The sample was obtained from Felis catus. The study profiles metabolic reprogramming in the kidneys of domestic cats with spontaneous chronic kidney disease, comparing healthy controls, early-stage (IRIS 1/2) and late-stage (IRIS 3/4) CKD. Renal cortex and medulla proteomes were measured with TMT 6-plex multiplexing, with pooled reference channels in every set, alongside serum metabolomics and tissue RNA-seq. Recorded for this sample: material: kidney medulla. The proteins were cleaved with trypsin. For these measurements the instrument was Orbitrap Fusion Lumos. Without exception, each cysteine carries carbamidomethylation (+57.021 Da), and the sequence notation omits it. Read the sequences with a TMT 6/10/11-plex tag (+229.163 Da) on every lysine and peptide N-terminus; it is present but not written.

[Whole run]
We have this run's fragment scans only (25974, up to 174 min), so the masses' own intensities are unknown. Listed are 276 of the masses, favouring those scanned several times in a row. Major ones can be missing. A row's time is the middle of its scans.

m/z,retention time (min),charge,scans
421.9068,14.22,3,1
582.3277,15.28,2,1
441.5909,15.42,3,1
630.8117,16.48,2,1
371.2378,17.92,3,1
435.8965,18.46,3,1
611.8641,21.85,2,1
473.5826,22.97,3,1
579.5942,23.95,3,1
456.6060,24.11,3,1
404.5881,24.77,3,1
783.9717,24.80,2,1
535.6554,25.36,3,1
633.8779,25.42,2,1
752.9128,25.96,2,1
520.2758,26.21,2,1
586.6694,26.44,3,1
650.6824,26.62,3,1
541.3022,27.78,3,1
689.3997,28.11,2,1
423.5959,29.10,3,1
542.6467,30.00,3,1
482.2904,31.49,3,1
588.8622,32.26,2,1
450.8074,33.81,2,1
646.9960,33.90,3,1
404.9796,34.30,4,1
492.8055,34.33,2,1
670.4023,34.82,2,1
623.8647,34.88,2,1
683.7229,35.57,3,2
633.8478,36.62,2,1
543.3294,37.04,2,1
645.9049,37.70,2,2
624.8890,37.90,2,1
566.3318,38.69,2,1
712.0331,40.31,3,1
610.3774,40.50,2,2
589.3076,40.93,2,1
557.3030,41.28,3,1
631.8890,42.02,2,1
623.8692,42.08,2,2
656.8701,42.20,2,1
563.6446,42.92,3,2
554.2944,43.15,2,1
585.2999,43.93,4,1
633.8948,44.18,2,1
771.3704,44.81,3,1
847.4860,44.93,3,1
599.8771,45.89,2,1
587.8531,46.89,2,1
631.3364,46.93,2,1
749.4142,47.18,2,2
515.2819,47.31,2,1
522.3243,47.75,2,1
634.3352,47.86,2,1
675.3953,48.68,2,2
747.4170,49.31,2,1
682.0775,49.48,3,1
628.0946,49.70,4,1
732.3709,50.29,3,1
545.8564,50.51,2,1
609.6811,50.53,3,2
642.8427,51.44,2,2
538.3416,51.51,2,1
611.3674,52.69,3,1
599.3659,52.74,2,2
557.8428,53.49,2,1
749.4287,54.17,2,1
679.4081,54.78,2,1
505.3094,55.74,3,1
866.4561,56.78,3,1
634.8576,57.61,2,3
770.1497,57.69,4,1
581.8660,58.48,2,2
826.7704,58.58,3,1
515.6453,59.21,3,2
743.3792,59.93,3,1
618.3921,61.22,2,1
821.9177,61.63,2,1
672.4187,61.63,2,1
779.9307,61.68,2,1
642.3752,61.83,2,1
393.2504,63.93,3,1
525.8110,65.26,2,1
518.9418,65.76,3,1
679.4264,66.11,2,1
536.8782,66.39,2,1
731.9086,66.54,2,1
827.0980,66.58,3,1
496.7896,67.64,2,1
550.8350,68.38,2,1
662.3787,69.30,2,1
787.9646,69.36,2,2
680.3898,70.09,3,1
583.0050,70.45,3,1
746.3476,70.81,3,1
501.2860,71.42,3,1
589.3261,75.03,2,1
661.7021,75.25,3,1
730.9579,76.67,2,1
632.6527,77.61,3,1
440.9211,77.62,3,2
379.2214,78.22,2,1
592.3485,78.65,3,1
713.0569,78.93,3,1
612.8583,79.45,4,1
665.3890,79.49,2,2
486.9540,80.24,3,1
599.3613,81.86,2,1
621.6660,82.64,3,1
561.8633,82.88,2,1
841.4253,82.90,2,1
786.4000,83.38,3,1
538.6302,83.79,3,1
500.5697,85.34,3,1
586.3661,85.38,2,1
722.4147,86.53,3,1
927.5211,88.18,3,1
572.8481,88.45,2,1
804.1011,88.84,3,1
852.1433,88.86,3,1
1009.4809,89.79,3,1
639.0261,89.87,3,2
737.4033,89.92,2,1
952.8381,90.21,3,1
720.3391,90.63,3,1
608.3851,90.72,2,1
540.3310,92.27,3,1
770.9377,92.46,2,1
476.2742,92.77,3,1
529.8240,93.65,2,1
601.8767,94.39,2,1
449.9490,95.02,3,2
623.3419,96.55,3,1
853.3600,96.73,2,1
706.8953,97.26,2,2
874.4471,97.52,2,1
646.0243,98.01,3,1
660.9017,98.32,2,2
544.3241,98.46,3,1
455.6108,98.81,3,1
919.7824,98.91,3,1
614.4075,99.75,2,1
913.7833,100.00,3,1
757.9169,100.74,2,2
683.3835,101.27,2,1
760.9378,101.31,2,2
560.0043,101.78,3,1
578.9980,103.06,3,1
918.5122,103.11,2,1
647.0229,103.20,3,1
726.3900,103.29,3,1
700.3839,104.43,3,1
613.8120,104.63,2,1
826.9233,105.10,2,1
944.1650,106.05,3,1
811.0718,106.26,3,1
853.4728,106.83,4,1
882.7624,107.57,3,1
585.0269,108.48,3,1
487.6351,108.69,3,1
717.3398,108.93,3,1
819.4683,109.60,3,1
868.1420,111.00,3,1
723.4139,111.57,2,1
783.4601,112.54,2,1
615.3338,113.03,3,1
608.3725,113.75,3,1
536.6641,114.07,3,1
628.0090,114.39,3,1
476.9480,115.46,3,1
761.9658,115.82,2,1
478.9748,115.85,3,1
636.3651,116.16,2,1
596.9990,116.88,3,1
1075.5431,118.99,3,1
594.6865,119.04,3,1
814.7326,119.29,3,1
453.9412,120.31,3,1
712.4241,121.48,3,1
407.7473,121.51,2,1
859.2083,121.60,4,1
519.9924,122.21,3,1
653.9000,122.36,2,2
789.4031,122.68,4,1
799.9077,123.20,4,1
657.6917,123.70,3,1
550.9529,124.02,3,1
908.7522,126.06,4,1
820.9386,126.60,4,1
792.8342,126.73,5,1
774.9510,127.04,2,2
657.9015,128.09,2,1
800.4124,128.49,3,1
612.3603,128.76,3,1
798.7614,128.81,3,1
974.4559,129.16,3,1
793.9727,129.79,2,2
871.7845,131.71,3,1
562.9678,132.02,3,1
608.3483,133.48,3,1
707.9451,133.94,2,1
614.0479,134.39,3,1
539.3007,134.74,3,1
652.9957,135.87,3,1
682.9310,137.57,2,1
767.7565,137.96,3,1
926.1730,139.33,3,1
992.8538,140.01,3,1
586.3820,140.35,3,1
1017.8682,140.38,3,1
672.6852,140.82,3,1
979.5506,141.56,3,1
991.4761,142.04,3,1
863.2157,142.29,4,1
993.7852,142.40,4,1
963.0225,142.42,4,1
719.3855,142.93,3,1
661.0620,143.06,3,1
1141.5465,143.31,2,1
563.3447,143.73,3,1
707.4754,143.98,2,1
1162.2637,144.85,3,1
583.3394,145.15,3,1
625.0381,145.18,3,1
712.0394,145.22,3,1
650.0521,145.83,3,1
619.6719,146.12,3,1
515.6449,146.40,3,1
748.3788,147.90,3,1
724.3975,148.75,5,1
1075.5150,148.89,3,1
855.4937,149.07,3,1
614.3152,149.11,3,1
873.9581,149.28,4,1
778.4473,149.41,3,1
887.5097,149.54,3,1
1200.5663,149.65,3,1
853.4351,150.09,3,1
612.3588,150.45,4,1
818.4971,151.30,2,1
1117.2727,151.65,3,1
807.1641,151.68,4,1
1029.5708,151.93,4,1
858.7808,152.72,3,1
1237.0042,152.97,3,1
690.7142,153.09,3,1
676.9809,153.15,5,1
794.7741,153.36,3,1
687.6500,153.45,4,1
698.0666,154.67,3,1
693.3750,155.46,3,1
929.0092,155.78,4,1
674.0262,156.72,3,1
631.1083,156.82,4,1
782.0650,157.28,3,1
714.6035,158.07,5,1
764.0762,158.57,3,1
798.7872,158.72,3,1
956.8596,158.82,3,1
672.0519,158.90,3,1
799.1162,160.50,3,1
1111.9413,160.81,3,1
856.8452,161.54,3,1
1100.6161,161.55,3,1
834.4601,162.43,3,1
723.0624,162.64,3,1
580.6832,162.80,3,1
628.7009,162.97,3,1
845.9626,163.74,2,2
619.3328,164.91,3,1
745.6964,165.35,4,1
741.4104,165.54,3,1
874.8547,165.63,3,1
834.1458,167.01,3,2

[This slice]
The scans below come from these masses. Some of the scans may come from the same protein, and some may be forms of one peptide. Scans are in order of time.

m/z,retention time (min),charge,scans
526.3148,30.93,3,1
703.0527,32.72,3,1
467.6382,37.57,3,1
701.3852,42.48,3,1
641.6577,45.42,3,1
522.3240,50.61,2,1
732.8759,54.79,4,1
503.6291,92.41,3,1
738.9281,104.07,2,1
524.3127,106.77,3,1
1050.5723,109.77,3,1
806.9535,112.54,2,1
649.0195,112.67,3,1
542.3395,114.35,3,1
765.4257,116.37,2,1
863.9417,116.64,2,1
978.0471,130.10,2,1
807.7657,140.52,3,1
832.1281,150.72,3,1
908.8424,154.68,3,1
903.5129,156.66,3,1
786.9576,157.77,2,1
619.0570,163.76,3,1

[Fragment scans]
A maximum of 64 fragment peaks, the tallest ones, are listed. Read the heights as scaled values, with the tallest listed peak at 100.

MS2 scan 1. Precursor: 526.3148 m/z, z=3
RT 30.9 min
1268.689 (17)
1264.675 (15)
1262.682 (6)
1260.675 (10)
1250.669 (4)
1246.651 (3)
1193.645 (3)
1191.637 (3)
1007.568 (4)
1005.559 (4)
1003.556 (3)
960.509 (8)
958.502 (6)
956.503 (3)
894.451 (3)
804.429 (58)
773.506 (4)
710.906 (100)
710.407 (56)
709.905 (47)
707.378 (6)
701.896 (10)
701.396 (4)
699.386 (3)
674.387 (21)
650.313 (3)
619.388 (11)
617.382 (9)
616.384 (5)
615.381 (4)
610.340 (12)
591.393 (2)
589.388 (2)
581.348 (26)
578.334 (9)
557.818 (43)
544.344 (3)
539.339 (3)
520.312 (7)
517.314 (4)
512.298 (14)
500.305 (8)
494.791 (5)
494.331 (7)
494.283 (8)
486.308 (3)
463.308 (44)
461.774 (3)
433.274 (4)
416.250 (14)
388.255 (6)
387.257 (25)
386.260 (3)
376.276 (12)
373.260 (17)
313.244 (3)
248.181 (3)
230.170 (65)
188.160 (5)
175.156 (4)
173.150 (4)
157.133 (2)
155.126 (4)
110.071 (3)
Annotated peaks: 376.28 [y(1)+ +K]; 463.31 [y(2)+ +S]; 578.33 [y(3)+ +D]; 707.38 [y(4)+ +E]; 804.43 [y(5)+ +P]; 581.35 [y(6)++ +K]; 416.25 [b(1)+ +W]; 773.51 [b(2)+ +K]; 387.26 [b(2)++]; 500.31 [b(4)++ +PE]; 557.82 [b(5)++ +D]; 388.26 [a(1)+]; 520.31 [p-H2O+++]; 699.39 [internal KPED]; 230.17 [intact tag]
Sequence: WKPEDSK - 99%
Source protein: Aminotransferase class I/classII large domain-containing protein (AADAT, A0ABI7WUM6)

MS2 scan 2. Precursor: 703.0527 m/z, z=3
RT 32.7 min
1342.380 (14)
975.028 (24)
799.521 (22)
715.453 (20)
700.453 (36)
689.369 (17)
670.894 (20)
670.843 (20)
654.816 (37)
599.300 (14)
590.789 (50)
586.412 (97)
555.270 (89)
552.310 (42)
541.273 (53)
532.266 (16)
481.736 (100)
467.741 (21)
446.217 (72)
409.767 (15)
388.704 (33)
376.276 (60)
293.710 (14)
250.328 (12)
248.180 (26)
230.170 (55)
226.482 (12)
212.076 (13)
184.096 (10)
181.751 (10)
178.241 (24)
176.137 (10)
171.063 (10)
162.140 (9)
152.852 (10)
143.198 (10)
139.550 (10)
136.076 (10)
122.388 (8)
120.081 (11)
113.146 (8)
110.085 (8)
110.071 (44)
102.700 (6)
Annotated peaks: 376.28 [y(1)+ +K]; 586.41 [y(3)+ +PL]; 293.71 [y(3)++]; 700.45 [y(4)+ +N]; 799.52 [y(5)+ +V]; 552.31 [b(3)+ +GQH]; 689.37 [b(4)+ +H]; 388.70 [b(5)++ +S]; 446.22 [b(6)++ +D]; 481.74 [b(7)++ +A]; 555.27 [b(8)++ +F]; 590.79 [b(9)++ +A]; 654.82 [b(10)++ +Q]; 110.07 [H immonium]; 120.08 [F immonium]; 230.17 [intact tag]
Sequence: GQHHSDAFAQVNPLK - 99%
Source protein: glutathione transferase (A0ABI7ZEY2)

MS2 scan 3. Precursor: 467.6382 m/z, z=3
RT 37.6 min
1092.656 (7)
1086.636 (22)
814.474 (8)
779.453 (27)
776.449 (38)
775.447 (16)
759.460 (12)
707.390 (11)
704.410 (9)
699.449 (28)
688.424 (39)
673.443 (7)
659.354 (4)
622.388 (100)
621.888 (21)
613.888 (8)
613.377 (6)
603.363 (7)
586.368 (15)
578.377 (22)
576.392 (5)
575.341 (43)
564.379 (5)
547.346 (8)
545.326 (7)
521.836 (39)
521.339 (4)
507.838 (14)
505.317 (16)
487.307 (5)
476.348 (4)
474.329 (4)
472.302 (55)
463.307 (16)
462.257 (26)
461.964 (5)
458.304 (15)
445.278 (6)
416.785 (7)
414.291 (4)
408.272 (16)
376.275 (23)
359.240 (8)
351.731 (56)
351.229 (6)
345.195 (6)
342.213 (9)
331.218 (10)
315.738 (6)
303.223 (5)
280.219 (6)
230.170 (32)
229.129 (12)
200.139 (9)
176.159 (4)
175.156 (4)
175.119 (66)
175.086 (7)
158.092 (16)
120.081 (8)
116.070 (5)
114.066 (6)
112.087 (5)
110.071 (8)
Annotated peaks: 175.12 [y(1)+ +R]; 359.24 [y(3)+ +LA]; 458.30 [y(4)+ +V]; 586.37 [y(5)+ +Q]; 699.45 [y(6)+ +L]; 814.47 [y(7)+ +D]; 351.73 [b(2)++ +KD]; 408.27 [b(3)++ +L]; 472.30 [b(4)++ +Q]; 521.84 [b(5)++ +V]; 578.38 [b(6)++ +L]; 158.09 [y(1)-NH3+]; 229.13 [y(2)-NH3+]; 342.21 [y(3)-NH3+]; 461.96 [p-NH3+++]; 112.09 [R-NH3 immonium]; 230.17 [intact tag]
Sequence: KDLQVLAR - 99%
Source protein: Carboxylesterase 5A (CES5A, Q8I034)

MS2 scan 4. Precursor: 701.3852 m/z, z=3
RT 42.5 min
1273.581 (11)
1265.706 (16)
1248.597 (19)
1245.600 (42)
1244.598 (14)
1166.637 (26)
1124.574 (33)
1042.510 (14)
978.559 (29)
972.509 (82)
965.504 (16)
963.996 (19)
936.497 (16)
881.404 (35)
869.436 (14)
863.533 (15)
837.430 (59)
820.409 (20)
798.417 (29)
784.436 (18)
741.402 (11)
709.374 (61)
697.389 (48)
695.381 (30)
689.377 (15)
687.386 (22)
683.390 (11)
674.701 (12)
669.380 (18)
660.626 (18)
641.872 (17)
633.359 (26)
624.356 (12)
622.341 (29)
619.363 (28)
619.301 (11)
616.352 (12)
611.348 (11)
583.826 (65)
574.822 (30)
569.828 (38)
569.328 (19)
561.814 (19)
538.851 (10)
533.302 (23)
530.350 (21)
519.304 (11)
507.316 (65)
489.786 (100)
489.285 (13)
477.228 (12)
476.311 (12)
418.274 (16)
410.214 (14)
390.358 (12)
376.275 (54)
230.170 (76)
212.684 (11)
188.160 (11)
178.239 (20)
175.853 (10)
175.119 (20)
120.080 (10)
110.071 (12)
Annotated peaks: 376.28 [y(1)+ +K]; 507.32 [y(2)+ +M]; 622.34 [y(3)+ +D]; 709.37 [y(4)+ +S]; 837.43 [y(5)+ +Q]; 936.50 [y(6)+ +V]; 1124.57 [y(8)+ +ST]; 863.53 [b(3)+ +KFE]; 978.56 [b(4)+ +D]; 489.79 [b(4)++]; 533.30 [b(5)++ +S]; 1166.64 [b(6)+ +T]; 583.83 [b(6)++]; 1265.71 [b(7)+ +V]; 633.36 [b(7)++]; 697.39 [b(8)++ +Q]; 798.42 [b(10)++ +SD]; 820.41 [y(5)-NH3+]; 410.21 [y(5)-H2O++]; 574.82 [b(6)-H2O++]; 624.36 [b(7)-H2O++]; 695.38 [p-H2O+++]; 120.08 [F immonium]; 230.17 [intact tag]
Sequence: KFEDSTVQSDMK - 99%
Source protein: a variant or close relative of Heat shock protein family A (Hsp70) member 8 (HSPA8, A0ABI7YYV4)

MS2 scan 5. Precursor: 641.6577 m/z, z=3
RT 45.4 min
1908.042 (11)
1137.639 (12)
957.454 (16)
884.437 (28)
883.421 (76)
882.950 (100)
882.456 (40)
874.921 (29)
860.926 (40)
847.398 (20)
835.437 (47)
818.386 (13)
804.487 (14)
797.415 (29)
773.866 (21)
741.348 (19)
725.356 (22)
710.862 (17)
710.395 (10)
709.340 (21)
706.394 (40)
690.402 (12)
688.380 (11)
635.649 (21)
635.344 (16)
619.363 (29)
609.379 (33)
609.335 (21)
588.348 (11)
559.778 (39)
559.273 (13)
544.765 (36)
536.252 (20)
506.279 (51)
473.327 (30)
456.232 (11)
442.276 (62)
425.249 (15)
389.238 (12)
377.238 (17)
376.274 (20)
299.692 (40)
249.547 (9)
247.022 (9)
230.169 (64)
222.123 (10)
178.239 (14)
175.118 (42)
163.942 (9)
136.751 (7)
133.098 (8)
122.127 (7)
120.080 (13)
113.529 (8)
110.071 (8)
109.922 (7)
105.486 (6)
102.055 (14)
Annotated peaks: 175.12 [y(1)+ +R]; 442.28 [y(4)+ +PGL]; 299.69 [y(5)++ +R]; 544.77 [y(9)++]; 709.34 [y(12)++ +LSE]; 773.87 [y(13)++ +E]; 377.24 [b(1)+ +F]; 506.28 [b(2)+ +E]; 619.36 [b(3)+ +L]; 706.39 [b(4)+ +S]; 835.44 [b(5)+ +E]; 741.35 [b(10)++]; 818.39 [b(12)++ +PG]; 874.92 [b(13)++ +L]; 425.25 [y(4)-NH3+]; 710.40 [y(6)-NH3+]; 957.45 [y(8)-NH3+]; 536.25 [y(9)-NH3++]; 688.38 [b(4)-H2O+]; 635.65 [p-H2O+++]; 102.06 [E immonium]; 120.08 [F immonium]; 230.17 [intact tag]
Sequence: FELSENCSERPGLR - 99%
Source protein: Dynactin subunit 1 (DCTN1, A0ABI7Y8T0)

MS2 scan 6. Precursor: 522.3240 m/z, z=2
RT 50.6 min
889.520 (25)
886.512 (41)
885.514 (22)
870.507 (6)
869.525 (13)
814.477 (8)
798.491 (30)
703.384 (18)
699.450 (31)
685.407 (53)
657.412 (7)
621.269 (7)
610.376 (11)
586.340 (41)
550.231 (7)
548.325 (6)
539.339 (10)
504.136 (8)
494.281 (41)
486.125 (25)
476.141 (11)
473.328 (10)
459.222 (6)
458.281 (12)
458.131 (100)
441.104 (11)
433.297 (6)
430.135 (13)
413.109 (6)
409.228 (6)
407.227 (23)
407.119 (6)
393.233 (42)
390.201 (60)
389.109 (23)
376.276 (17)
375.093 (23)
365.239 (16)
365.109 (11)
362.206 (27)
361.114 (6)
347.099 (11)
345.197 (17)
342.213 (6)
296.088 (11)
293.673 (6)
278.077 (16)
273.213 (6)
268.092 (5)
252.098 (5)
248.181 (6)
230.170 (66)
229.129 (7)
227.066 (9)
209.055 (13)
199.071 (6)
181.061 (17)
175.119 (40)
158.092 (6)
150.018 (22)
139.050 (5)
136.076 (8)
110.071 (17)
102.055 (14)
Annotated peaks: 175.12 [y(1)+ +R]; 699.45 [y(6)+]; 345.20 [b(1)+ +D]; 458.28 [b(2)+ +L]; 586.34 [b(3)+ +Q]; 685.41 [b(4)+ +V]; 798.49 [b(5)+ +L]; 869.53 [b(6)+ +A]; 158.09 [y(1)-NH3+]; 229.13 [y(2)-NH3+]; 342.21 [y(3)-NH3+]; 657.41 [a(4)+]; 230.17 [intact tag]
Sequence: DLQVLAR - 95%
Source protein: Carboxylesterase 5A (CES5A, Q8I034)

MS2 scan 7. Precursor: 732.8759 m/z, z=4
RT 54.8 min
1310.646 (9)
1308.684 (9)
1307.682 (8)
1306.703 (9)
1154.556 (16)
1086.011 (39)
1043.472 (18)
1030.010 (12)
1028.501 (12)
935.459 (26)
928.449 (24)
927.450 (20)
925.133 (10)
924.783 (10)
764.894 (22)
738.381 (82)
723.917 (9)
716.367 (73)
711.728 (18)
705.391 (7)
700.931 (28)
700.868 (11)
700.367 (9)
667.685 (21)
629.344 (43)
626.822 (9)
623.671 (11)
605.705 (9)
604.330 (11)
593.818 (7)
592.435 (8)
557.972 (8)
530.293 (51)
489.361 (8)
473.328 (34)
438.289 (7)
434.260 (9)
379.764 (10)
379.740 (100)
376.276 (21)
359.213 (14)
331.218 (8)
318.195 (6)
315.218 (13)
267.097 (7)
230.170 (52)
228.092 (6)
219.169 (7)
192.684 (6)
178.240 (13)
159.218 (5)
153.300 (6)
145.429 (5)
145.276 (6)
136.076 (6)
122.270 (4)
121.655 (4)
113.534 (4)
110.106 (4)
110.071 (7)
Annotated peaks: 376.28 [y(1)+ +K]; 473.33 [y(2)+ +P]; 315.22 [y(3)++ +R]; 379.74 [y(4)++ +E]; 530.29 [y(6)++ +WD]; 629.34 [y(11)+++]; 667.69 [y(12)+++ +D]; 738.38 [y(14)+++ +PD]; 359.21 [b(1)+ +E]; 716.37 [b(4)+ +IED]; 928.45 [b(6)+ +PD]; 1043.47 [b(7)+ +D]; 764.89 [b(9)++ +QK]; 935.46 [b(12)++ +PED]; 1028.50 [b(13)++ +W]; 1086.01 [b(14)++ +D]; 331.22 [a(1)+]; 230.17 [intact tag]
Sequence: EIEDPDDQKPEDWDERPK - 99%
Source protein: Calnexin (CANX, A0ABI7ZKC6)

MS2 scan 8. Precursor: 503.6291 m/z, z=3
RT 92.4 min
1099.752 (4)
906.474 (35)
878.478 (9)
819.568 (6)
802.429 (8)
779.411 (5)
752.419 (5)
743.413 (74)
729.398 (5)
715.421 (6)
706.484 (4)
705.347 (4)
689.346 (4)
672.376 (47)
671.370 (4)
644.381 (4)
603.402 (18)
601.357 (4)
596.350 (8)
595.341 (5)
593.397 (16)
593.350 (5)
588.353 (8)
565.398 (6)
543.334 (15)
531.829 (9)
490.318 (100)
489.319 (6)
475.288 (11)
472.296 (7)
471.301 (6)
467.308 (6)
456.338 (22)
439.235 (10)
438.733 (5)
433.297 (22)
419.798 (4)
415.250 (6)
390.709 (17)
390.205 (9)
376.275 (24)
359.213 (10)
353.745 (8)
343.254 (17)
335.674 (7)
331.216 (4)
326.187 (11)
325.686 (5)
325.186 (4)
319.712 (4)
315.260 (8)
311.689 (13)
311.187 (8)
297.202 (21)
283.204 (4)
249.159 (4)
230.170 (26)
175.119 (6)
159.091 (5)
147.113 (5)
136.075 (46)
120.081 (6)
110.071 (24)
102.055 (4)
Annotated peaks: 376.28 [y(1)+ +K]; 433.30 [y(2)+ +G]; 490.32 [y(3)+ +G]; 603.40 [y(4)+ +L]; 359.21 [b(1)+ +E]; 472.30 [b(2)+ +I]; 543.33 [b(3)+ +A]; 672.38 [b(4)+ +E]; 743.41 [b(5)+ +A]; 906.47 [b(6)+ +Y]; 331.22 [a(1)+]; 644.38 [a(4)+]; 715.42 [a(5)+]; 878.48 [a(6)+]; 102.06 [E immonium]; 136.08 [Y immonium]; 230.17 [intact tag]
Sequence: EIAEAYLGGK - 99%
Source protein: a variant or close relative of Heat shock protein family A (Hsp70) member 8 (HSPA8, A0ABI7YYV4)

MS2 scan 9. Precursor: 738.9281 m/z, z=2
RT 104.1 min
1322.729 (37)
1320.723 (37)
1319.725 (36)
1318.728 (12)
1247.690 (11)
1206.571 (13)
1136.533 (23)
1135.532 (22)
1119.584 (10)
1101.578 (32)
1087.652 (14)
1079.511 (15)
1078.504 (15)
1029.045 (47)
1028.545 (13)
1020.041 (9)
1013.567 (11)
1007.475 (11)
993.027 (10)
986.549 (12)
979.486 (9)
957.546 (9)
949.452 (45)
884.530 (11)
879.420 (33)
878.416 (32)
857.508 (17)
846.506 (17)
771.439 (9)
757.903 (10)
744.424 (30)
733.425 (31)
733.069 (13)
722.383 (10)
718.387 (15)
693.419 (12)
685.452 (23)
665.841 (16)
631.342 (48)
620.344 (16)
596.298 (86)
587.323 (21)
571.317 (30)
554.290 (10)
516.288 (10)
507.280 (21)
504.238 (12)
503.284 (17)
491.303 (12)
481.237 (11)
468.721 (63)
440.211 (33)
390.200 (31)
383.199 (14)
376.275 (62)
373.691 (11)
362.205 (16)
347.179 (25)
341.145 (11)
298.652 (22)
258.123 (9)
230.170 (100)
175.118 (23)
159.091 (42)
Annotated peaks: 376.28 [y(1)+ +K]; 491.30 [y(2)+ +D]; 620.34 [y(3)+ +E]; 733.43 [y(4)+ +L]; 846.51 [y(5)+ +L]; 1087.65 [y(7)+ +LQ]; 390.20 [b(1)+ +C]; 503.28 [b(2)+ +L]; 631.34 [b(3)+ +Q]; 744.42 [b(4)+ +L]; 857.51 [b(5)+ +L]; 986.55 [b(6)+ +E]; 1101.58 [b(7)+ +D]; 957.55 [y(6)-NH3+]; 362.21 [a(1)+]; 230.17 [intact tag]
Sequence: CLQLLEDK - 99%
Source protein: glutathione transferase (A0ABI7ZEY2)

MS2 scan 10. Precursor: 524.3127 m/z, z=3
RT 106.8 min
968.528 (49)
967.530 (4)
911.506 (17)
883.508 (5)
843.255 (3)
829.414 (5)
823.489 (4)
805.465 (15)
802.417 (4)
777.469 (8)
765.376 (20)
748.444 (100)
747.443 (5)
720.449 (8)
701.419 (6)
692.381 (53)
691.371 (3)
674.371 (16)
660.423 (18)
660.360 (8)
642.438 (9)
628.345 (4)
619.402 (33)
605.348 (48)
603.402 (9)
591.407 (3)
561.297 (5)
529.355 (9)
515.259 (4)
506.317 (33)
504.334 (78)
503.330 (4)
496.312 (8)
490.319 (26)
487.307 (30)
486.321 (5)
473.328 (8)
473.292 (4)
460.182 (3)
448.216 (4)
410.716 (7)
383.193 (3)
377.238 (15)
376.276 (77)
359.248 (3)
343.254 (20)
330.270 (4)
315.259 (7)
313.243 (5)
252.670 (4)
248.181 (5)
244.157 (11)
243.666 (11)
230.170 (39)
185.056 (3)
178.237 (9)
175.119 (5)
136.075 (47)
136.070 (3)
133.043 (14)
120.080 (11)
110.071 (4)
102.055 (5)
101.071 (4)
Annotated peaks: 376.28 [y(1)+ +K]; 504.33 [y(2)+ +Q]; 252.67 [y(2)++]; 603.40 [y(3)+ +V]; 660.42 [y(4)+ +G]; 823.49 [y(5)+ +Y]; 343.25 [b(1)+ +L]; 506.32 [b(2)+ +Y]; 619.40 [b(3)+ +I]; 748.44 [b(4)+ +E]; 911.51 [b(5)+ +Y]; 968.53 [b(6)+ +G]; 359.25 [y(1)-NH3+]; 486.32 [y(2)-H2O+]; 487.31 [y(2)-NH3+]; 244.16 [y(2)-NH3++]; 315.26 [a(1)+]; 591.41 [a(3)+]; 720.45 [a(4)+]; 883.51 [a(5)+]; 448.22 [internal YGVQ]; 101.07 [Q immonium]; 102.06 [E immonium]; 136.08 [Y immonium]; 230.17 [intact tag]
Sequence: LYIEYGVQK - 99%
Source protein: Interleukin 1 receptor accessory protein (IL1RAP, A0ABI7YTU3)

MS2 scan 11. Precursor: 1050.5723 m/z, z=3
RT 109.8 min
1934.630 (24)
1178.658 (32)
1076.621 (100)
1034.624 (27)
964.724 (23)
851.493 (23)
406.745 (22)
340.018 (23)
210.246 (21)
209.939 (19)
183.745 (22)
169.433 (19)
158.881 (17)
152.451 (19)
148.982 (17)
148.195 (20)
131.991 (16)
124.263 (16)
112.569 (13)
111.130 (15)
Annotated peaks: 851.49 [y(8)+]; 1076.62 [y(11)+ +PGA]; 1034.62 [b(8)+]; 1178.66 [b(10)+ +GS]
Sequence: HELLLGAAGSGPGAGQQQTAPGALLQAGPPR - 60%
Source protein: Uncharacterized protein (SNRNP40, A0ABI7YRE4), if the peptide is right

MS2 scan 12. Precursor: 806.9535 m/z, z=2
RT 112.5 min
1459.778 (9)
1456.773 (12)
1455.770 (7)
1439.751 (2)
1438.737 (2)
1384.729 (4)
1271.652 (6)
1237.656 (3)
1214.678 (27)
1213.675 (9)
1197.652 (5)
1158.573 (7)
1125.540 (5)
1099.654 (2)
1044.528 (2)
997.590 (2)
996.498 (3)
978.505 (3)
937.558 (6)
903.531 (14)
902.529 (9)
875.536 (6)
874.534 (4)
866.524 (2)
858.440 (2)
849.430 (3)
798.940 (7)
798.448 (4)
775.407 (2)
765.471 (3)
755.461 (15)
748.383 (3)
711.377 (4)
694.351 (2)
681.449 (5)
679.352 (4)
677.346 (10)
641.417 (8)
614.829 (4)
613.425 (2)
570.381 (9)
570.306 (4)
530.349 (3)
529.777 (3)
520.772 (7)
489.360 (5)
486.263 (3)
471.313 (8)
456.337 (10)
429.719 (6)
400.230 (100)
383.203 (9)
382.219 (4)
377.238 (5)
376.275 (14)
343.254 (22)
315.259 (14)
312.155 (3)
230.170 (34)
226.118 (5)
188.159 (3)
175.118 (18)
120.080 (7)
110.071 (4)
Annotated peaks: 175.12 [y(1)+ +R]; 400.23 [y(3)+ +PQ]; 711.38 [y(6)+ +PVD]; 858.44 [y(7)+ +F]; 343.25 [b(1)+ +L]; 456.34 [b(2)+ +I]; 570.38 [b(3)+ +N]; 641.42 [b(4)+ +A]; 755.46 [b(5)+ +N]; 902.53 [b(6)+ +F]; 1213.68 [b(9)+ +PVD]; 382.22 [y(3)-H2O+]; 383.20 [y(3)-NH3+]; 694.35 [y(6)-NH3+]; 315.26 [a(1)+]; 613.43 [a(4)+]; 874.53 [a(6)+]; 226.12 [internal PQ]; 312.16 [internal PVD]; 120.08 [F immonium]; 230.17 [intact tag]
Sequence: LINANFPVDPQR - 99%
Source protein: S-formylglutathione hydrolase (ESD, A0ABI7ZFB1)

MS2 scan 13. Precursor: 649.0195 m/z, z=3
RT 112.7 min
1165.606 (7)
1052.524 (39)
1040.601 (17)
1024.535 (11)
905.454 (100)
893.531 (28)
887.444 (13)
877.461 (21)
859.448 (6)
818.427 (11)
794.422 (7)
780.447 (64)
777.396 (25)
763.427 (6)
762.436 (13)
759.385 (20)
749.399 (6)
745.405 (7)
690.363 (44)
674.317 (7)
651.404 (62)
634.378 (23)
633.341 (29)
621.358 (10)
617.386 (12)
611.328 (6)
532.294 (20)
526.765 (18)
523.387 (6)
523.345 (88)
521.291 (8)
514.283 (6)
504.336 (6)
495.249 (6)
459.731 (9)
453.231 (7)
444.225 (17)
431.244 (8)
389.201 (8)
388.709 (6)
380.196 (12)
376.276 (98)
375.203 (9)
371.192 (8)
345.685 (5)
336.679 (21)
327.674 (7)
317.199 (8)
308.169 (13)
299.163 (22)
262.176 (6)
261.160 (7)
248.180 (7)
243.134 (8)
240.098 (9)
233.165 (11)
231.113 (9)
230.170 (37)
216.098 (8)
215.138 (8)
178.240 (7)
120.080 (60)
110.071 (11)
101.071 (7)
Annotated peaks: 376.28 [y(1)+ +K]; 523.35 [y(2)+ +F]; 262.18 [y(2)++]; 651.40 [y(3)+ +Q]; 780.45 [y(4)+ +E]; 893.53 [y(5)+ +L]; 1040.60 [y(6)+ +F]; 431.24 [b(3)+ +GGS]; 532.29 [b(4)+ +T]; 633.34 [b(5)+ +T]; 690.36 [b(6)+ +G]; 777.40 [b(7)+ +S]; 905.45 [b(8)+ +Q]; 1052.52 [b(9)+ +F]; 1165.61 [b(10)+ +L]; 634.38 [y(3)-NH3+]; 762.44 [y(4)-H2O+]; 763.43 [y(4)-NH3+]; 749.40 [y(11)-NH3++]; 514.28 [b(4)-H2O+]; 759.39 [b(7)-H2O+]; 887.44 [b(8)-H2O+]; 877.46 [a(8)+]; 1024.54 [a(9)+]; 215.14 [internal LE-CO]; 216.10 [internal SQ]; 233.17 [internal FL-CO]; 243.13 [internal LE]; 261.16 [internal FL]; 371.19 [internal LEQ]; 101.07 [Q immonium]; 120.08 [F immonium]; 230.17 [intact tag]
Sequence: GGSTTGSQFLEQFK - 99%
Source protein: UBA domain-containing protein (UBAP2L, A0ABI7Z7F6)

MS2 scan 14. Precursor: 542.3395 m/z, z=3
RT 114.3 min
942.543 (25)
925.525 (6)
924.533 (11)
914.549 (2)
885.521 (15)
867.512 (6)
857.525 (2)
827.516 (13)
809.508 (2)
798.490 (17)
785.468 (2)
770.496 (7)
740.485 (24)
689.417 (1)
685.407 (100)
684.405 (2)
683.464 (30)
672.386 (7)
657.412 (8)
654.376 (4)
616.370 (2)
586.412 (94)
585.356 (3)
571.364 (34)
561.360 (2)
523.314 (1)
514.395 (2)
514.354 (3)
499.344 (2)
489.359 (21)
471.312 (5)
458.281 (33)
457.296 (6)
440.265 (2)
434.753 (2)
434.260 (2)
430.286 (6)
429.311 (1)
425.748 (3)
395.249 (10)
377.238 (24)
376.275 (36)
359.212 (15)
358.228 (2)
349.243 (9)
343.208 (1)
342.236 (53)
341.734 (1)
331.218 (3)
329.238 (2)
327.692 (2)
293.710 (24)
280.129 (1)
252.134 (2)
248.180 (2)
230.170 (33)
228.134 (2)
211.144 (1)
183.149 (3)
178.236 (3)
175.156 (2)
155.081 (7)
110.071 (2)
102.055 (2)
Annotated peaks: 376.28 [y(1)+ +K]; 489.36 [y(2)+ +L]; 586.41 [y(3)+ +P]; 293.71 [y(3)++]; 683.46 [y(4)+ +P]; 342.24 [y(4)++]; 740.49 [y(5)+ +G]; 827.52 [y(6)+ +S]; 359.21 [b(1)+ +E]; 458.28 [b(2)+ +V]; 571.36 [b(3)+ +L]; 685.41 [b(4)+ +N]; 798.49 [b(5)+ +I]; 885.52 [b(6)+ +S]; 942.54 [b(7)+ +G]; 809.51 [y(6)-H2O+]; 867.51 [b(6)-H2O+]; 924.53 [b(7)-H2O+]; 925.53 [b(7)-NH3+]; 331.22 [a(1)+]; 430.29 [a(2)+]; 657.41 [a(4)+]; 770.50 [a(5)+]; 857.53 [a(6)+]; 914.55 [a(7)+]; 155.08 [internal GP]; 183.15 [internal PL-CO]; 211.14 [internal PL]; 228.13 [internal LN]; 252.13 [internal GPP]; 102.06 [E immonium]; 230.17 [intact tag]
Sequence: EVLNISGPPLK - 99%
Source protein: Cytosol aminopeptidase (LAP3, A0ABI7ZFA4)

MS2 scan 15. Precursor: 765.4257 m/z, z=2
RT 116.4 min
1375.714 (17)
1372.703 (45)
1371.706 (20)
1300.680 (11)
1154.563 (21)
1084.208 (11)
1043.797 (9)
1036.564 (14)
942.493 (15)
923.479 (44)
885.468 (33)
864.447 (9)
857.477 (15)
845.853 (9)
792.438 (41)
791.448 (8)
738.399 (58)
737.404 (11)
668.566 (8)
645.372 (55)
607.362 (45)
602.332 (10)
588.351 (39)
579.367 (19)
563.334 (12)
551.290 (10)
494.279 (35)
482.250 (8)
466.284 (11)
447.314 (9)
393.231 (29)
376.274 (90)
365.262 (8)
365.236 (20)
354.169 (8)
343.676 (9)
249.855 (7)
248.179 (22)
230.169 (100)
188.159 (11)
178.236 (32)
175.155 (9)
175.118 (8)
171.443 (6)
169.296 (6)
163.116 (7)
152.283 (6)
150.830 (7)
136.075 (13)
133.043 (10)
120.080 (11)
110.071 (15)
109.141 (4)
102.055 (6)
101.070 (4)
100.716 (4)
Annotated peaks: 376.27 [y(1)+ +K]; 588.35 [y(3)+ +PD]; 645.37 [y(4)+ +G]; 792.44 [y(5)+ +F]; 923.48 [y(6)+ +M]; 1036.56 [y(7)+ +I]; 393.23 [b(1)+ +Y]; 494.28 [b(2)+ +T]; 607.36 [b(3)+ +I]; 738.40 [b(4)+ +M]; 885.47 [b(5)+ +F]; 942.49 [b(6)+ +G]; 1154.56 [b(8)+ +PD]; 365.24 [a(1)+]; 466.28 [a(2)+]; 579.37 [a(3)+]; 857.48 [a(5)+]; 120.08 [F immonium]; 136.08 [Y immonium]; 230.17 [intact tag]
Sequence: YTIMFGPDK - 99%
Source protein: Calnexin (CANX, A0ABI7ZKC6)

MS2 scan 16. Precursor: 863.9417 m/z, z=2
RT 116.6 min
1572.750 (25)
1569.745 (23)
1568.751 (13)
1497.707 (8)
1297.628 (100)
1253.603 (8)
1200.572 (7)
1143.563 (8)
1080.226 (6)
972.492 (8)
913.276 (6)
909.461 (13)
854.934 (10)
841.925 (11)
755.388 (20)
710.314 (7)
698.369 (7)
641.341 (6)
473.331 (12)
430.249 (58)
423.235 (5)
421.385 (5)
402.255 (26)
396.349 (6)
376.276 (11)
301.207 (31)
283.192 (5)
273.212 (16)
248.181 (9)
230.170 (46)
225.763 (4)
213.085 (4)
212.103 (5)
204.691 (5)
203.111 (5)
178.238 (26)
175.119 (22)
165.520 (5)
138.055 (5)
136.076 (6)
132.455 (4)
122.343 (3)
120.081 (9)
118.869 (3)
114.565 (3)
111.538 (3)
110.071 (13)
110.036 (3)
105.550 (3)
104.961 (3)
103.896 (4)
Annotated peaks: 175.12 [y(1)+ +R]; 423.24 [y(3)+ +TF]; 972.49 [y(8)+]; 1143.56 [y(11)+ +GGG]; 1200.57 [y(12)+ +G]; 1297.63 [y(13)+ +P]; 301.21 [b(1)+ +A]; 430.25 [b(2)+ +E]; 641.34 [b(5)+ +PGG]; 698.37 [b(6)+ +G]; 755.39 [b(7)+ +G]; 909.46 [b(9)+ +PG]; 273.21 [a(1)+]; 402.26 [a(2)+]; 854.93 [p-H2O++]; 212.10 [internal PGG]; 120.08 [F immonium]; 230.17 [intact tag]
Sequence: AEPGGGGPGFTFTFR - 99%
Source protein: J domain-containing protein (DNAJB2, A0ABI8A3M4)

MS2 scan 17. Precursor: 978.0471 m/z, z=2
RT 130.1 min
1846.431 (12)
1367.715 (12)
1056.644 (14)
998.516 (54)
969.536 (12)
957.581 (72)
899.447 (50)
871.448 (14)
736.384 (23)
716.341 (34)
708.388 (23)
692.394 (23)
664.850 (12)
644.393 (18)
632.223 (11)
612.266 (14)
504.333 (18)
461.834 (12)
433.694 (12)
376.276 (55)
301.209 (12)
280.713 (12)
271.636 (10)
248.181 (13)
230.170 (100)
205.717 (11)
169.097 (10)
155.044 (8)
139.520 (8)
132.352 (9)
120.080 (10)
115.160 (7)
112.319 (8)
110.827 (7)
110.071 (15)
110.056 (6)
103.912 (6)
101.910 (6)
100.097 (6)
Annotated peaks: 376.28 [y(1)+ +K]; 957.58 [y(6)+]; 1056.64 [y(7)+ +V]; 301.21 [b(1)+ +A]; 736.38 [b(5)+]; 899.45 [b(6)+ +Y]; 998.52 [b(7)+ +V]; 708.39 [a(5)+]; 871.45 [a(6)+]; 969.54 [p-NH3++]; 230.17 [intact tag]
Sequence: AGYSQYVPEILEK - 90%
Source protein: PROP1-like PPR domain-containing protein (LRPPRC, A0ABI7XU63)

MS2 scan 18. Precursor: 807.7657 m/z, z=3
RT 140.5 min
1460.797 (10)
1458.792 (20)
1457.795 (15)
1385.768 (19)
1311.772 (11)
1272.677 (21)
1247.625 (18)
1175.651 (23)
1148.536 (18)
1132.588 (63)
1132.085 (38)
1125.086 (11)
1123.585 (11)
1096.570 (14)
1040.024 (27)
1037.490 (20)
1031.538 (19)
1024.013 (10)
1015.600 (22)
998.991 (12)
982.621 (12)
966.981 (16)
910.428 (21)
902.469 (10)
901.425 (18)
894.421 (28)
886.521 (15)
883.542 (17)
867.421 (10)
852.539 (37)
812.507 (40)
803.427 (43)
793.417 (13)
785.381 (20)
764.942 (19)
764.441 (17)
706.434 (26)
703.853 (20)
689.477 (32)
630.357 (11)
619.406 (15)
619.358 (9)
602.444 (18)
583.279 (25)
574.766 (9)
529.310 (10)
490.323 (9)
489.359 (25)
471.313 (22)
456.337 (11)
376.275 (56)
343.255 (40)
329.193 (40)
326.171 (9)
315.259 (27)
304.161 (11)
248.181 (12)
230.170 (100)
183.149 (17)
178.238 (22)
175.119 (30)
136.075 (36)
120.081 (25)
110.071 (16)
Annotated peaks: 376.28 [y(1)+ +K]; 489.36 [y(2)+ +L]; 602.44 [y(3)+ +L]; 689.48 [y(4)+ +S]; 852.54 [y(5)+ +Y]; 1015.60 [y(6)+ +Y]; 764.44 [y(10)++]; 1040.02 [y(14)++]; 343.26 [b(1)+ +L]; 490.32 [b(2)+ +F]; 894.42 [b(5)+ +ECD]; 583.28 [b(7)++ +RD]; 703.85 [b(9)++ +QL]; 785.38 [b(10)++ +Y]; 910.43 [b(12)++ +YS]; 574.77 [b(7)-NH3++]; 901.43 [b(12)-H2O++]; 315.26 [a(1)+]; 120.08 [F immonium]; 136.08 [Y immonium]; 230.17 [intact tag]; 764.94 [y(10)++ isotope]
Sequence: LFECDRDQLYYSLLK - 99%
Source protein: PROP1-like PPR domain-containing protein (LRPPRC, A0ABI7XU63)

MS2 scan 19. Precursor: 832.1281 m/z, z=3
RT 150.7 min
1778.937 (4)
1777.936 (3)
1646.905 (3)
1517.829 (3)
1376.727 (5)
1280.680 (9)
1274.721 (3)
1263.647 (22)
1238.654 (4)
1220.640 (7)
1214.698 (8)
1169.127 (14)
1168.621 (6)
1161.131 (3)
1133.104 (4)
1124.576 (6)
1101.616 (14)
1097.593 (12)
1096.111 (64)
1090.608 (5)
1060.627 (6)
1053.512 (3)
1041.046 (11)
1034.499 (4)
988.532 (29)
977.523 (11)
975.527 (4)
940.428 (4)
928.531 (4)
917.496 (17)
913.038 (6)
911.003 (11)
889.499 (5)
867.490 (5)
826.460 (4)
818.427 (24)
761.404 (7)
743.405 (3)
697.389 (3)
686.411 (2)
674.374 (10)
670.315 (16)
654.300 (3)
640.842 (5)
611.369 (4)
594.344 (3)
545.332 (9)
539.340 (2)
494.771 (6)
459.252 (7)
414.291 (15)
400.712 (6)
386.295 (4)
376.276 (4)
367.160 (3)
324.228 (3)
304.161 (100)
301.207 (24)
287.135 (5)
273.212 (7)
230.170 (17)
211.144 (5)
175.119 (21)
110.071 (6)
Annotated peaks: 175.12 [y(1)+ +R]; 304.16 [y(2)+ +E]; 287.14 [y(5)++ +PGD]; 670.32 [y(6)+ +P]; 1280.68 [y(11)+]; 640.84 [y(11)++]; 697.39 [y(12)++ +L]; 867.49 [y(16)++]; 911.00 [y(17)++ +S]; 975.53 [y(18)++ +E]; 1041.05 [y(19)++ +M]; 1097.59 [y(20)++ +I]; 301.21 [b(1)+ +A]; 414.29 [b(2)+ +I]; 545.33 [b(3)+ +M]; 674.37 [b(4)+ +E]; 761.40 [b(5)+ +S]; 818.43 [b(6)+ +G]; 917.50 [b(7)+ +V]; 988.53 [b(8)+ +A]; 1101.62 [b(9)+ +I]; 1214.70 [b(10)+ +L]; 913.04 [b(15)++]; 1096.11 [b(19)++]; 940.43 [y(8)-NH3+]; 1053.51 [y(9)-NH3+]; 1263.65 [y(11)-NH3+]; 1376.73 [y(12)-NH3+]; 273.21 [a(1)+]; 386.30 [a(2)+]; 889.50 [a(7)+]; 826.46 [p-NH3+++]; 211.14 [internal LP]; 324.23 [internal ILP]; 367.16 [internal PPGD]; 611.37 [internal PLLMR]; 230.17 [intact tag]
Sequence: AIMESGVAILPLLMRPPGDER - 99%
Source protein: Carboxylesterase 5A (CES5A, Q8I034)

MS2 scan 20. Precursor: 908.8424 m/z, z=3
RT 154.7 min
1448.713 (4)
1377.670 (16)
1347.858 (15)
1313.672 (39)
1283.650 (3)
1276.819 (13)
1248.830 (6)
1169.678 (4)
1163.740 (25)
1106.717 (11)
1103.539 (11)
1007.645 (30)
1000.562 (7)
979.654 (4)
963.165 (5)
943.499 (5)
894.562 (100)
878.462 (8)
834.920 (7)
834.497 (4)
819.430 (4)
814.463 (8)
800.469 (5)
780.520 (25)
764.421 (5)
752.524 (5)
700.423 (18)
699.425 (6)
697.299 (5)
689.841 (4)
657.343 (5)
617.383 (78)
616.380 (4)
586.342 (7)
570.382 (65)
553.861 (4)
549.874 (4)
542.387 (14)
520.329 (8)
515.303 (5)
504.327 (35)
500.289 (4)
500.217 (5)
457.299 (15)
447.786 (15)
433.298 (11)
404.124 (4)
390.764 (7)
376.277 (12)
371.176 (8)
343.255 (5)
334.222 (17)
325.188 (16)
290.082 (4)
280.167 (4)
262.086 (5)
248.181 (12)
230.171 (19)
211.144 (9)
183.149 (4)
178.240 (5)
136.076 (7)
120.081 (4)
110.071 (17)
Annotated peaks: 376.28 [y(1)+ +K]; 433.30 [y(2)+ +G]; 520.33 [y(3)+ +S]; 617.38 [y(4)+ +P]; 764.42 [y(5)+ +M[+15.9949]]; 878.46 [y(6)+ +N]; 1377.67 [y(10)+]; 1448.71 [y(11)+ +A]; 343.26 [b(1)+ +L]; 457.30 [b(2)+ +N]; 570.38 [b(3)+ +L]; 780.52 [b(5)+ +PI]; 894.56 [b(6)+ +N]; 1007.65 [b(7)+ +I]; 1106.72 [b(8)+ +V]; 1163.74 [b(9)+ +G]; 1276.82 [b(10)+ +L]; 1347.86 [b(11)+ +A]; 700.42 [y(5)-CH4SO+]; 814.46 [y(6)-CH4SO+]; 1103.54 [y(8)-CH4SO+]; 1313.67 [y(10)-CH4SO+]; 542.39 [a(3)+]; 752.52 [a(5)+]; 979.65 [a(7)+]; 1248.83 [a(10)+]; 183.15 [internal LP-CO]; 211.14 [internal LP]; 262.09 [internal NM[+15.9949]]; 290.08 [internal CE]; 325.19 [internal NLP]; 371.18 [internal PLC]; 404.12 [internal CEN]; 500.22 [internal PLCE]; 230.17 [intact tag]
Sequence: LNLPINIVGLAPLCENM[+15.9949]PSGK - 99%
Source protein: Cytosol aminopeptidase (LAP3, A0ABI7ZFA4)

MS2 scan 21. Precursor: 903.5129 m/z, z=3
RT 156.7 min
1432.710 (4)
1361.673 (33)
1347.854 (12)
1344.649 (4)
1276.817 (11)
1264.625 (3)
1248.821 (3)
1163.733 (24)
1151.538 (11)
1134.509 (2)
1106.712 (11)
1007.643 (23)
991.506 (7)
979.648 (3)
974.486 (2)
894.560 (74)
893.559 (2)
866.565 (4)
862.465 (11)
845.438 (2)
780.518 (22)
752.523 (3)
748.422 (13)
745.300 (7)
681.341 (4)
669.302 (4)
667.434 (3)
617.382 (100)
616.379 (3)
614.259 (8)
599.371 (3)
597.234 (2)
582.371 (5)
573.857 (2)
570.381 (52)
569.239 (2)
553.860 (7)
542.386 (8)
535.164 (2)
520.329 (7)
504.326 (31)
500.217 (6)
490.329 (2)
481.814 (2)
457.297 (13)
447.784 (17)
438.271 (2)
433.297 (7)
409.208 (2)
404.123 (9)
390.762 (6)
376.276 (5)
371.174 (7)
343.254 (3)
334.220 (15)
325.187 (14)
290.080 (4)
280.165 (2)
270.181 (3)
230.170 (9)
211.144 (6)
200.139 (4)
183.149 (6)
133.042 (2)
Compared with scan 20, the neutral mass is about 15.99 Da lighter. The peaks in common include scan 20's b(8)+, b(9)+, b(10)+, b(11)+, y(1)+, y(2)+, y(3)+ and y(4)+. Shifted by that mass: that scan's y(5)+ to 748.42, y(6)+ to 862.47, y(10)+ to 1361.67, y(11)+ to 1432.71.
Annotated peaks: 376.28 [y(1)+ +K]; 433.30 [y(2)+ +G]; 520.33 [y(3)+ +S]; 617.38 [y(4)+ +P]; 748.42 [y(5)+ +M]; 862.47 [y(6)+ +N]; 991.51 [y(7)+ +E]; 1151.54 [y(8)+ +C]; 1264.63 [y(9)+ +L]; 1361.67 [y(10)+ +P]; 681.34 [y(10)++]; 1432.71 [y(11)+ +A]; 343.25 [b(1)+ +L]; 457.30 [b(2)+ +N]; 570.38 [b(3)+ +L]; 667.43 [b(4)+ +P]; 780.52 [b(5)+ +I]; 894.56 [b(6)+ +N]; 1007.64 [b(7)+ +I]; 1106.71 [b(8)+ +V]; 1163.73 [b(9)+ +G]; 1276.82 [b(10)+ +L]; 1347.85 [b(11)+ +A]; 599.37 [y(4)-H2O+]; 845.44 [y(6)-NH3+]; 974.49 [y(7)-NH3+]; 1134.51 [y(8)-NH3+]; 1344.65 [y(10)-NH3+]; 542.39 [a(3)+]; 752.52 [a(5)+]; 866.57 [a(6)+]; 979.65 [a(7)+]; 1248.82 [a(10)+]; 183.15 [internal LP-CO]; 211.14 [internal LP]; 270.18 [internal IVG]; 290.08 [internal CE]; 325.19 [internal NLP]; 371.17 [internal PLC]; 404.12 [internal CEN]; 438.27 [internal NLPI]; 500.22 [internal PLCE]; 535.16 [internal CENM]; 614.26 [internal PLCEN]; 745.30 [internal PLCENM]; 133.04 [C(cam) immonium]; 230.17 [intact tag]
Sequence: LNLPINIVGLAPLCENMPSGK - 99%
Source protein: Cytosol aminopeptidase (LAP3, A0ABI7ZFA4)

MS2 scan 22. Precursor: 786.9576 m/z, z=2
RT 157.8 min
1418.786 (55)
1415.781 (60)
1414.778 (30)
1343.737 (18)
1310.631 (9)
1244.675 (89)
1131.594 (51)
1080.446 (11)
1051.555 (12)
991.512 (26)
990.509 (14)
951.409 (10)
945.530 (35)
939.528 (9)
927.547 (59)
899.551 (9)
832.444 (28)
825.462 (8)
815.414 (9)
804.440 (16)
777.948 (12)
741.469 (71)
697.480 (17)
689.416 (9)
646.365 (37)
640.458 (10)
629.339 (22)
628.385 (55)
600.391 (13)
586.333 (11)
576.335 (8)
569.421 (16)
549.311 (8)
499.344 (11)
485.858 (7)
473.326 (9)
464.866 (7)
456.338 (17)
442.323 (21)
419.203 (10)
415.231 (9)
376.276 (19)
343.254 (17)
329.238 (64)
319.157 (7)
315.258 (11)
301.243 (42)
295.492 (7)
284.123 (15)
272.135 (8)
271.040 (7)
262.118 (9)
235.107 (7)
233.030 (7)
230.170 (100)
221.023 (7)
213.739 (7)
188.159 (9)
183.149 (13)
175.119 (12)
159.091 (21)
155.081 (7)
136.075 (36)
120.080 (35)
Annotated peaks: 175.12 [y(1)+ +R]; 549.31 [y(5)+]; 646.37 [y(6)+ +P]; 832.44 [y(7)+ +W]; 945.53 [y(8)+ +L]; 1131.59 [y(10)+ +GE]; 1244.68 [y(11)+ +L]; 329.24 [b(1)+ +V]; 442.32 [b(2)+ +L]; 499.34 [b(3)+ +G]; 628.39 [b(4)+ +E]; 741.47 [b(5)+ +L]; 927.55 [b(6)+ +W]; 272.14 [y(3)-NH3+]; 419.20 [y(4)-NH3+]; 629.34 [y(6)-NH3+]; 815.41 [y(7)-NH3+]; 301.24 [a(1)+]; 600.39 [a(4)+]; 899.55 [a(6)+]; 777.95 [p-H2O++]; 262.12 [internal FGG]; 415.23 [internal PLFG]; 120.08 [F immonium]; 159.09 [W immonium]; 230.17 [intact tag]
Sequence: VLGELWPLFGGR - 99%
Source protein: ATP binding cassette subfamily D member 3 (ABCD3, A0ABI7Y4W8)

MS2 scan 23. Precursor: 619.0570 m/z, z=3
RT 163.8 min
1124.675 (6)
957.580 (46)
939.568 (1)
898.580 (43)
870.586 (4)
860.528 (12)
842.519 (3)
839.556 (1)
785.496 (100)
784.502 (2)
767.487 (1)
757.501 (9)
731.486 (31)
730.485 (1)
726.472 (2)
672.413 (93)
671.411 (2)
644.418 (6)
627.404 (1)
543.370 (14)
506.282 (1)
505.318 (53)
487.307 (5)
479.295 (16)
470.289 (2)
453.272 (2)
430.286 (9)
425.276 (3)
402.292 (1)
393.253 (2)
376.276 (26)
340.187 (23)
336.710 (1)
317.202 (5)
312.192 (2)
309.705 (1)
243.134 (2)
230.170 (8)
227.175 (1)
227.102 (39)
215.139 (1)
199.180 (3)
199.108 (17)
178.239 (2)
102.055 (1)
Annotated peaks: 376.28 [y(1)+ +K]; 505.32 [y(2)+ +E]; 309.71 [y(3)++ +I]; 731.49 [y(4)+ +L]; 860.53 [y(5)+ +E]; 957.58 [y(6)+ +P]; 479.30 [y(6)++]; 317.20 [b(1)+ +S]; 430.29 [b(2)+ +L]; 543.37 [b(3)+ +L]; 672.41 [b(4)+ +E]; 785.50 [b(5)+ +L]; 898.58 [b(6)+ +I]; 1124.68 [b(8)+ +PE]; 487.31 [y(2)-H2O+]; 842.52 [y(5)-H2O+]; 939.57 [y(6)-H2O+]; 470.29 [y(6)-H2O++]; 767.49 [b(5)-H2O+]; 402.29 [a(2)+]; 644.42 [a(4)+]; 757.50 [a(5)+]; 870.59 [a(6)+]; 199.11 [internal PE-CO]; 199.18 [internal LL-CO]; 215.14 [internal LE-CO]; 227.10 [internal PE]; 227.18 [internal LL]; 243.13 [internal LE]; 340.19 [internal IPE]; 453.27 [internal ELIP]; 102.06 [E immonium]; 230.17 [intact tag]
Sequence: SLLELIPELIEK - 99%
Source protein: PROP1-like PPR domain-containing protein (LRPPRC, A0ABI7XU63)

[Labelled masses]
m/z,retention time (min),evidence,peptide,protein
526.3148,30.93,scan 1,WKPEDSK,AADAT
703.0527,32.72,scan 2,GQHHSDAFAQVNPLK,glutathione transferase (A0ABI7ZEY2)
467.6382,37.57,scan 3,KDLQVLAR,CES5A
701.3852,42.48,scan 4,KFEDSTVQSDMK,a variant or close relative of HSPA8
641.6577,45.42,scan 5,FELSENCSERPGLR,DCTN1
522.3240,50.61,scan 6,DLQVLAR,CES5A
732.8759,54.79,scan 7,EIEDPDDQKPEDWDERPK,CANX
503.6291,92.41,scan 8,EIAEAYLGGK,a variant or close relative of HSPA8
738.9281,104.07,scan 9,CLQLLEDK,glutathione transferase (A0ABI7ZEY2)
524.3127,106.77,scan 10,LYIEYGVQK,IL1RAP
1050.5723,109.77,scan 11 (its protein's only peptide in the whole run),HELLLGAAGSGPGAGQQQTAPGALLQAGPPR (uncertain),"SNRNP40, if the peptide is right (rests on one peptide)"
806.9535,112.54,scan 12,LINANFPVDPQR,ESD
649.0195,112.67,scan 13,GGSTTGSQFLEQFK,UBAP2L
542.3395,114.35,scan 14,EVLNISGPPLK,LAP3
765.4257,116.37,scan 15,YTIMFGPDK,CANX
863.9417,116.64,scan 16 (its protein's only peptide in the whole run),AEPGGGGPGFTFTFR,DNAJB2 (rests on one peptide)
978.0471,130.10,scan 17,AGYSQYVPEILEK,LRPPRC
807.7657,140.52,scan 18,LFECDRDQLYYSLLK,LRPPRC
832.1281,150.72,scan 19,AIMESGVAILPLLMRPPGDER,CES5A
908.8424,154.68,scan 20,LNLPINIVGLAPLCENM[+15.9949]PSGK,LAP3
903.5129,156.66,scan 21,LNLPINIVGLAPLCENMPSGK,LAP3
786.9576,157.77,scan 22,VLGELWPLFGGR,ABCD3
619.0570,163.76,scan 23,SLLELIPELIEK,LRPPRC

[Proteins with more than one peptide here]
- Scans 2 and 9: 2 peptides of glutathione transferase (A0ABI7ZEY2). These scans cover residues 75-89 and 180-187 of its 277 residues.
- Scans 3, 6 and 19: 3 peptides of Carboxylesterase 5A (CES5A, Q8I034). These scans cover residues 248-268 and 270-277 of its 545 residues.
- Scans 4 and 8: 2 peptides of Heat shock protein family A (Hsp70) member 8 (HSPA8, A0ABI7YYV4) or of its close relatives.
- Scans 7 and 15: 2 peptides of Calnexin (CANX, A0ABI7ZKC6). These scans cover residues 186-194 and 276-293 of its 553 residues.
- Scans 14, 20 and 21: 2 peptides of Cytosol aminopeptidase (LAP3, A0ABI7ZFA4). These scans cover residues 69-79 and 322-342 of its 519 residues.
- Scans 17, 18 and 23: 3 peptides of PROP1-like PPR domain-containing protein (LRPPRC, A0ABI7XU63). These scans cover residues 315-327, 959-973 and 1316-1327 of its 1404 residues.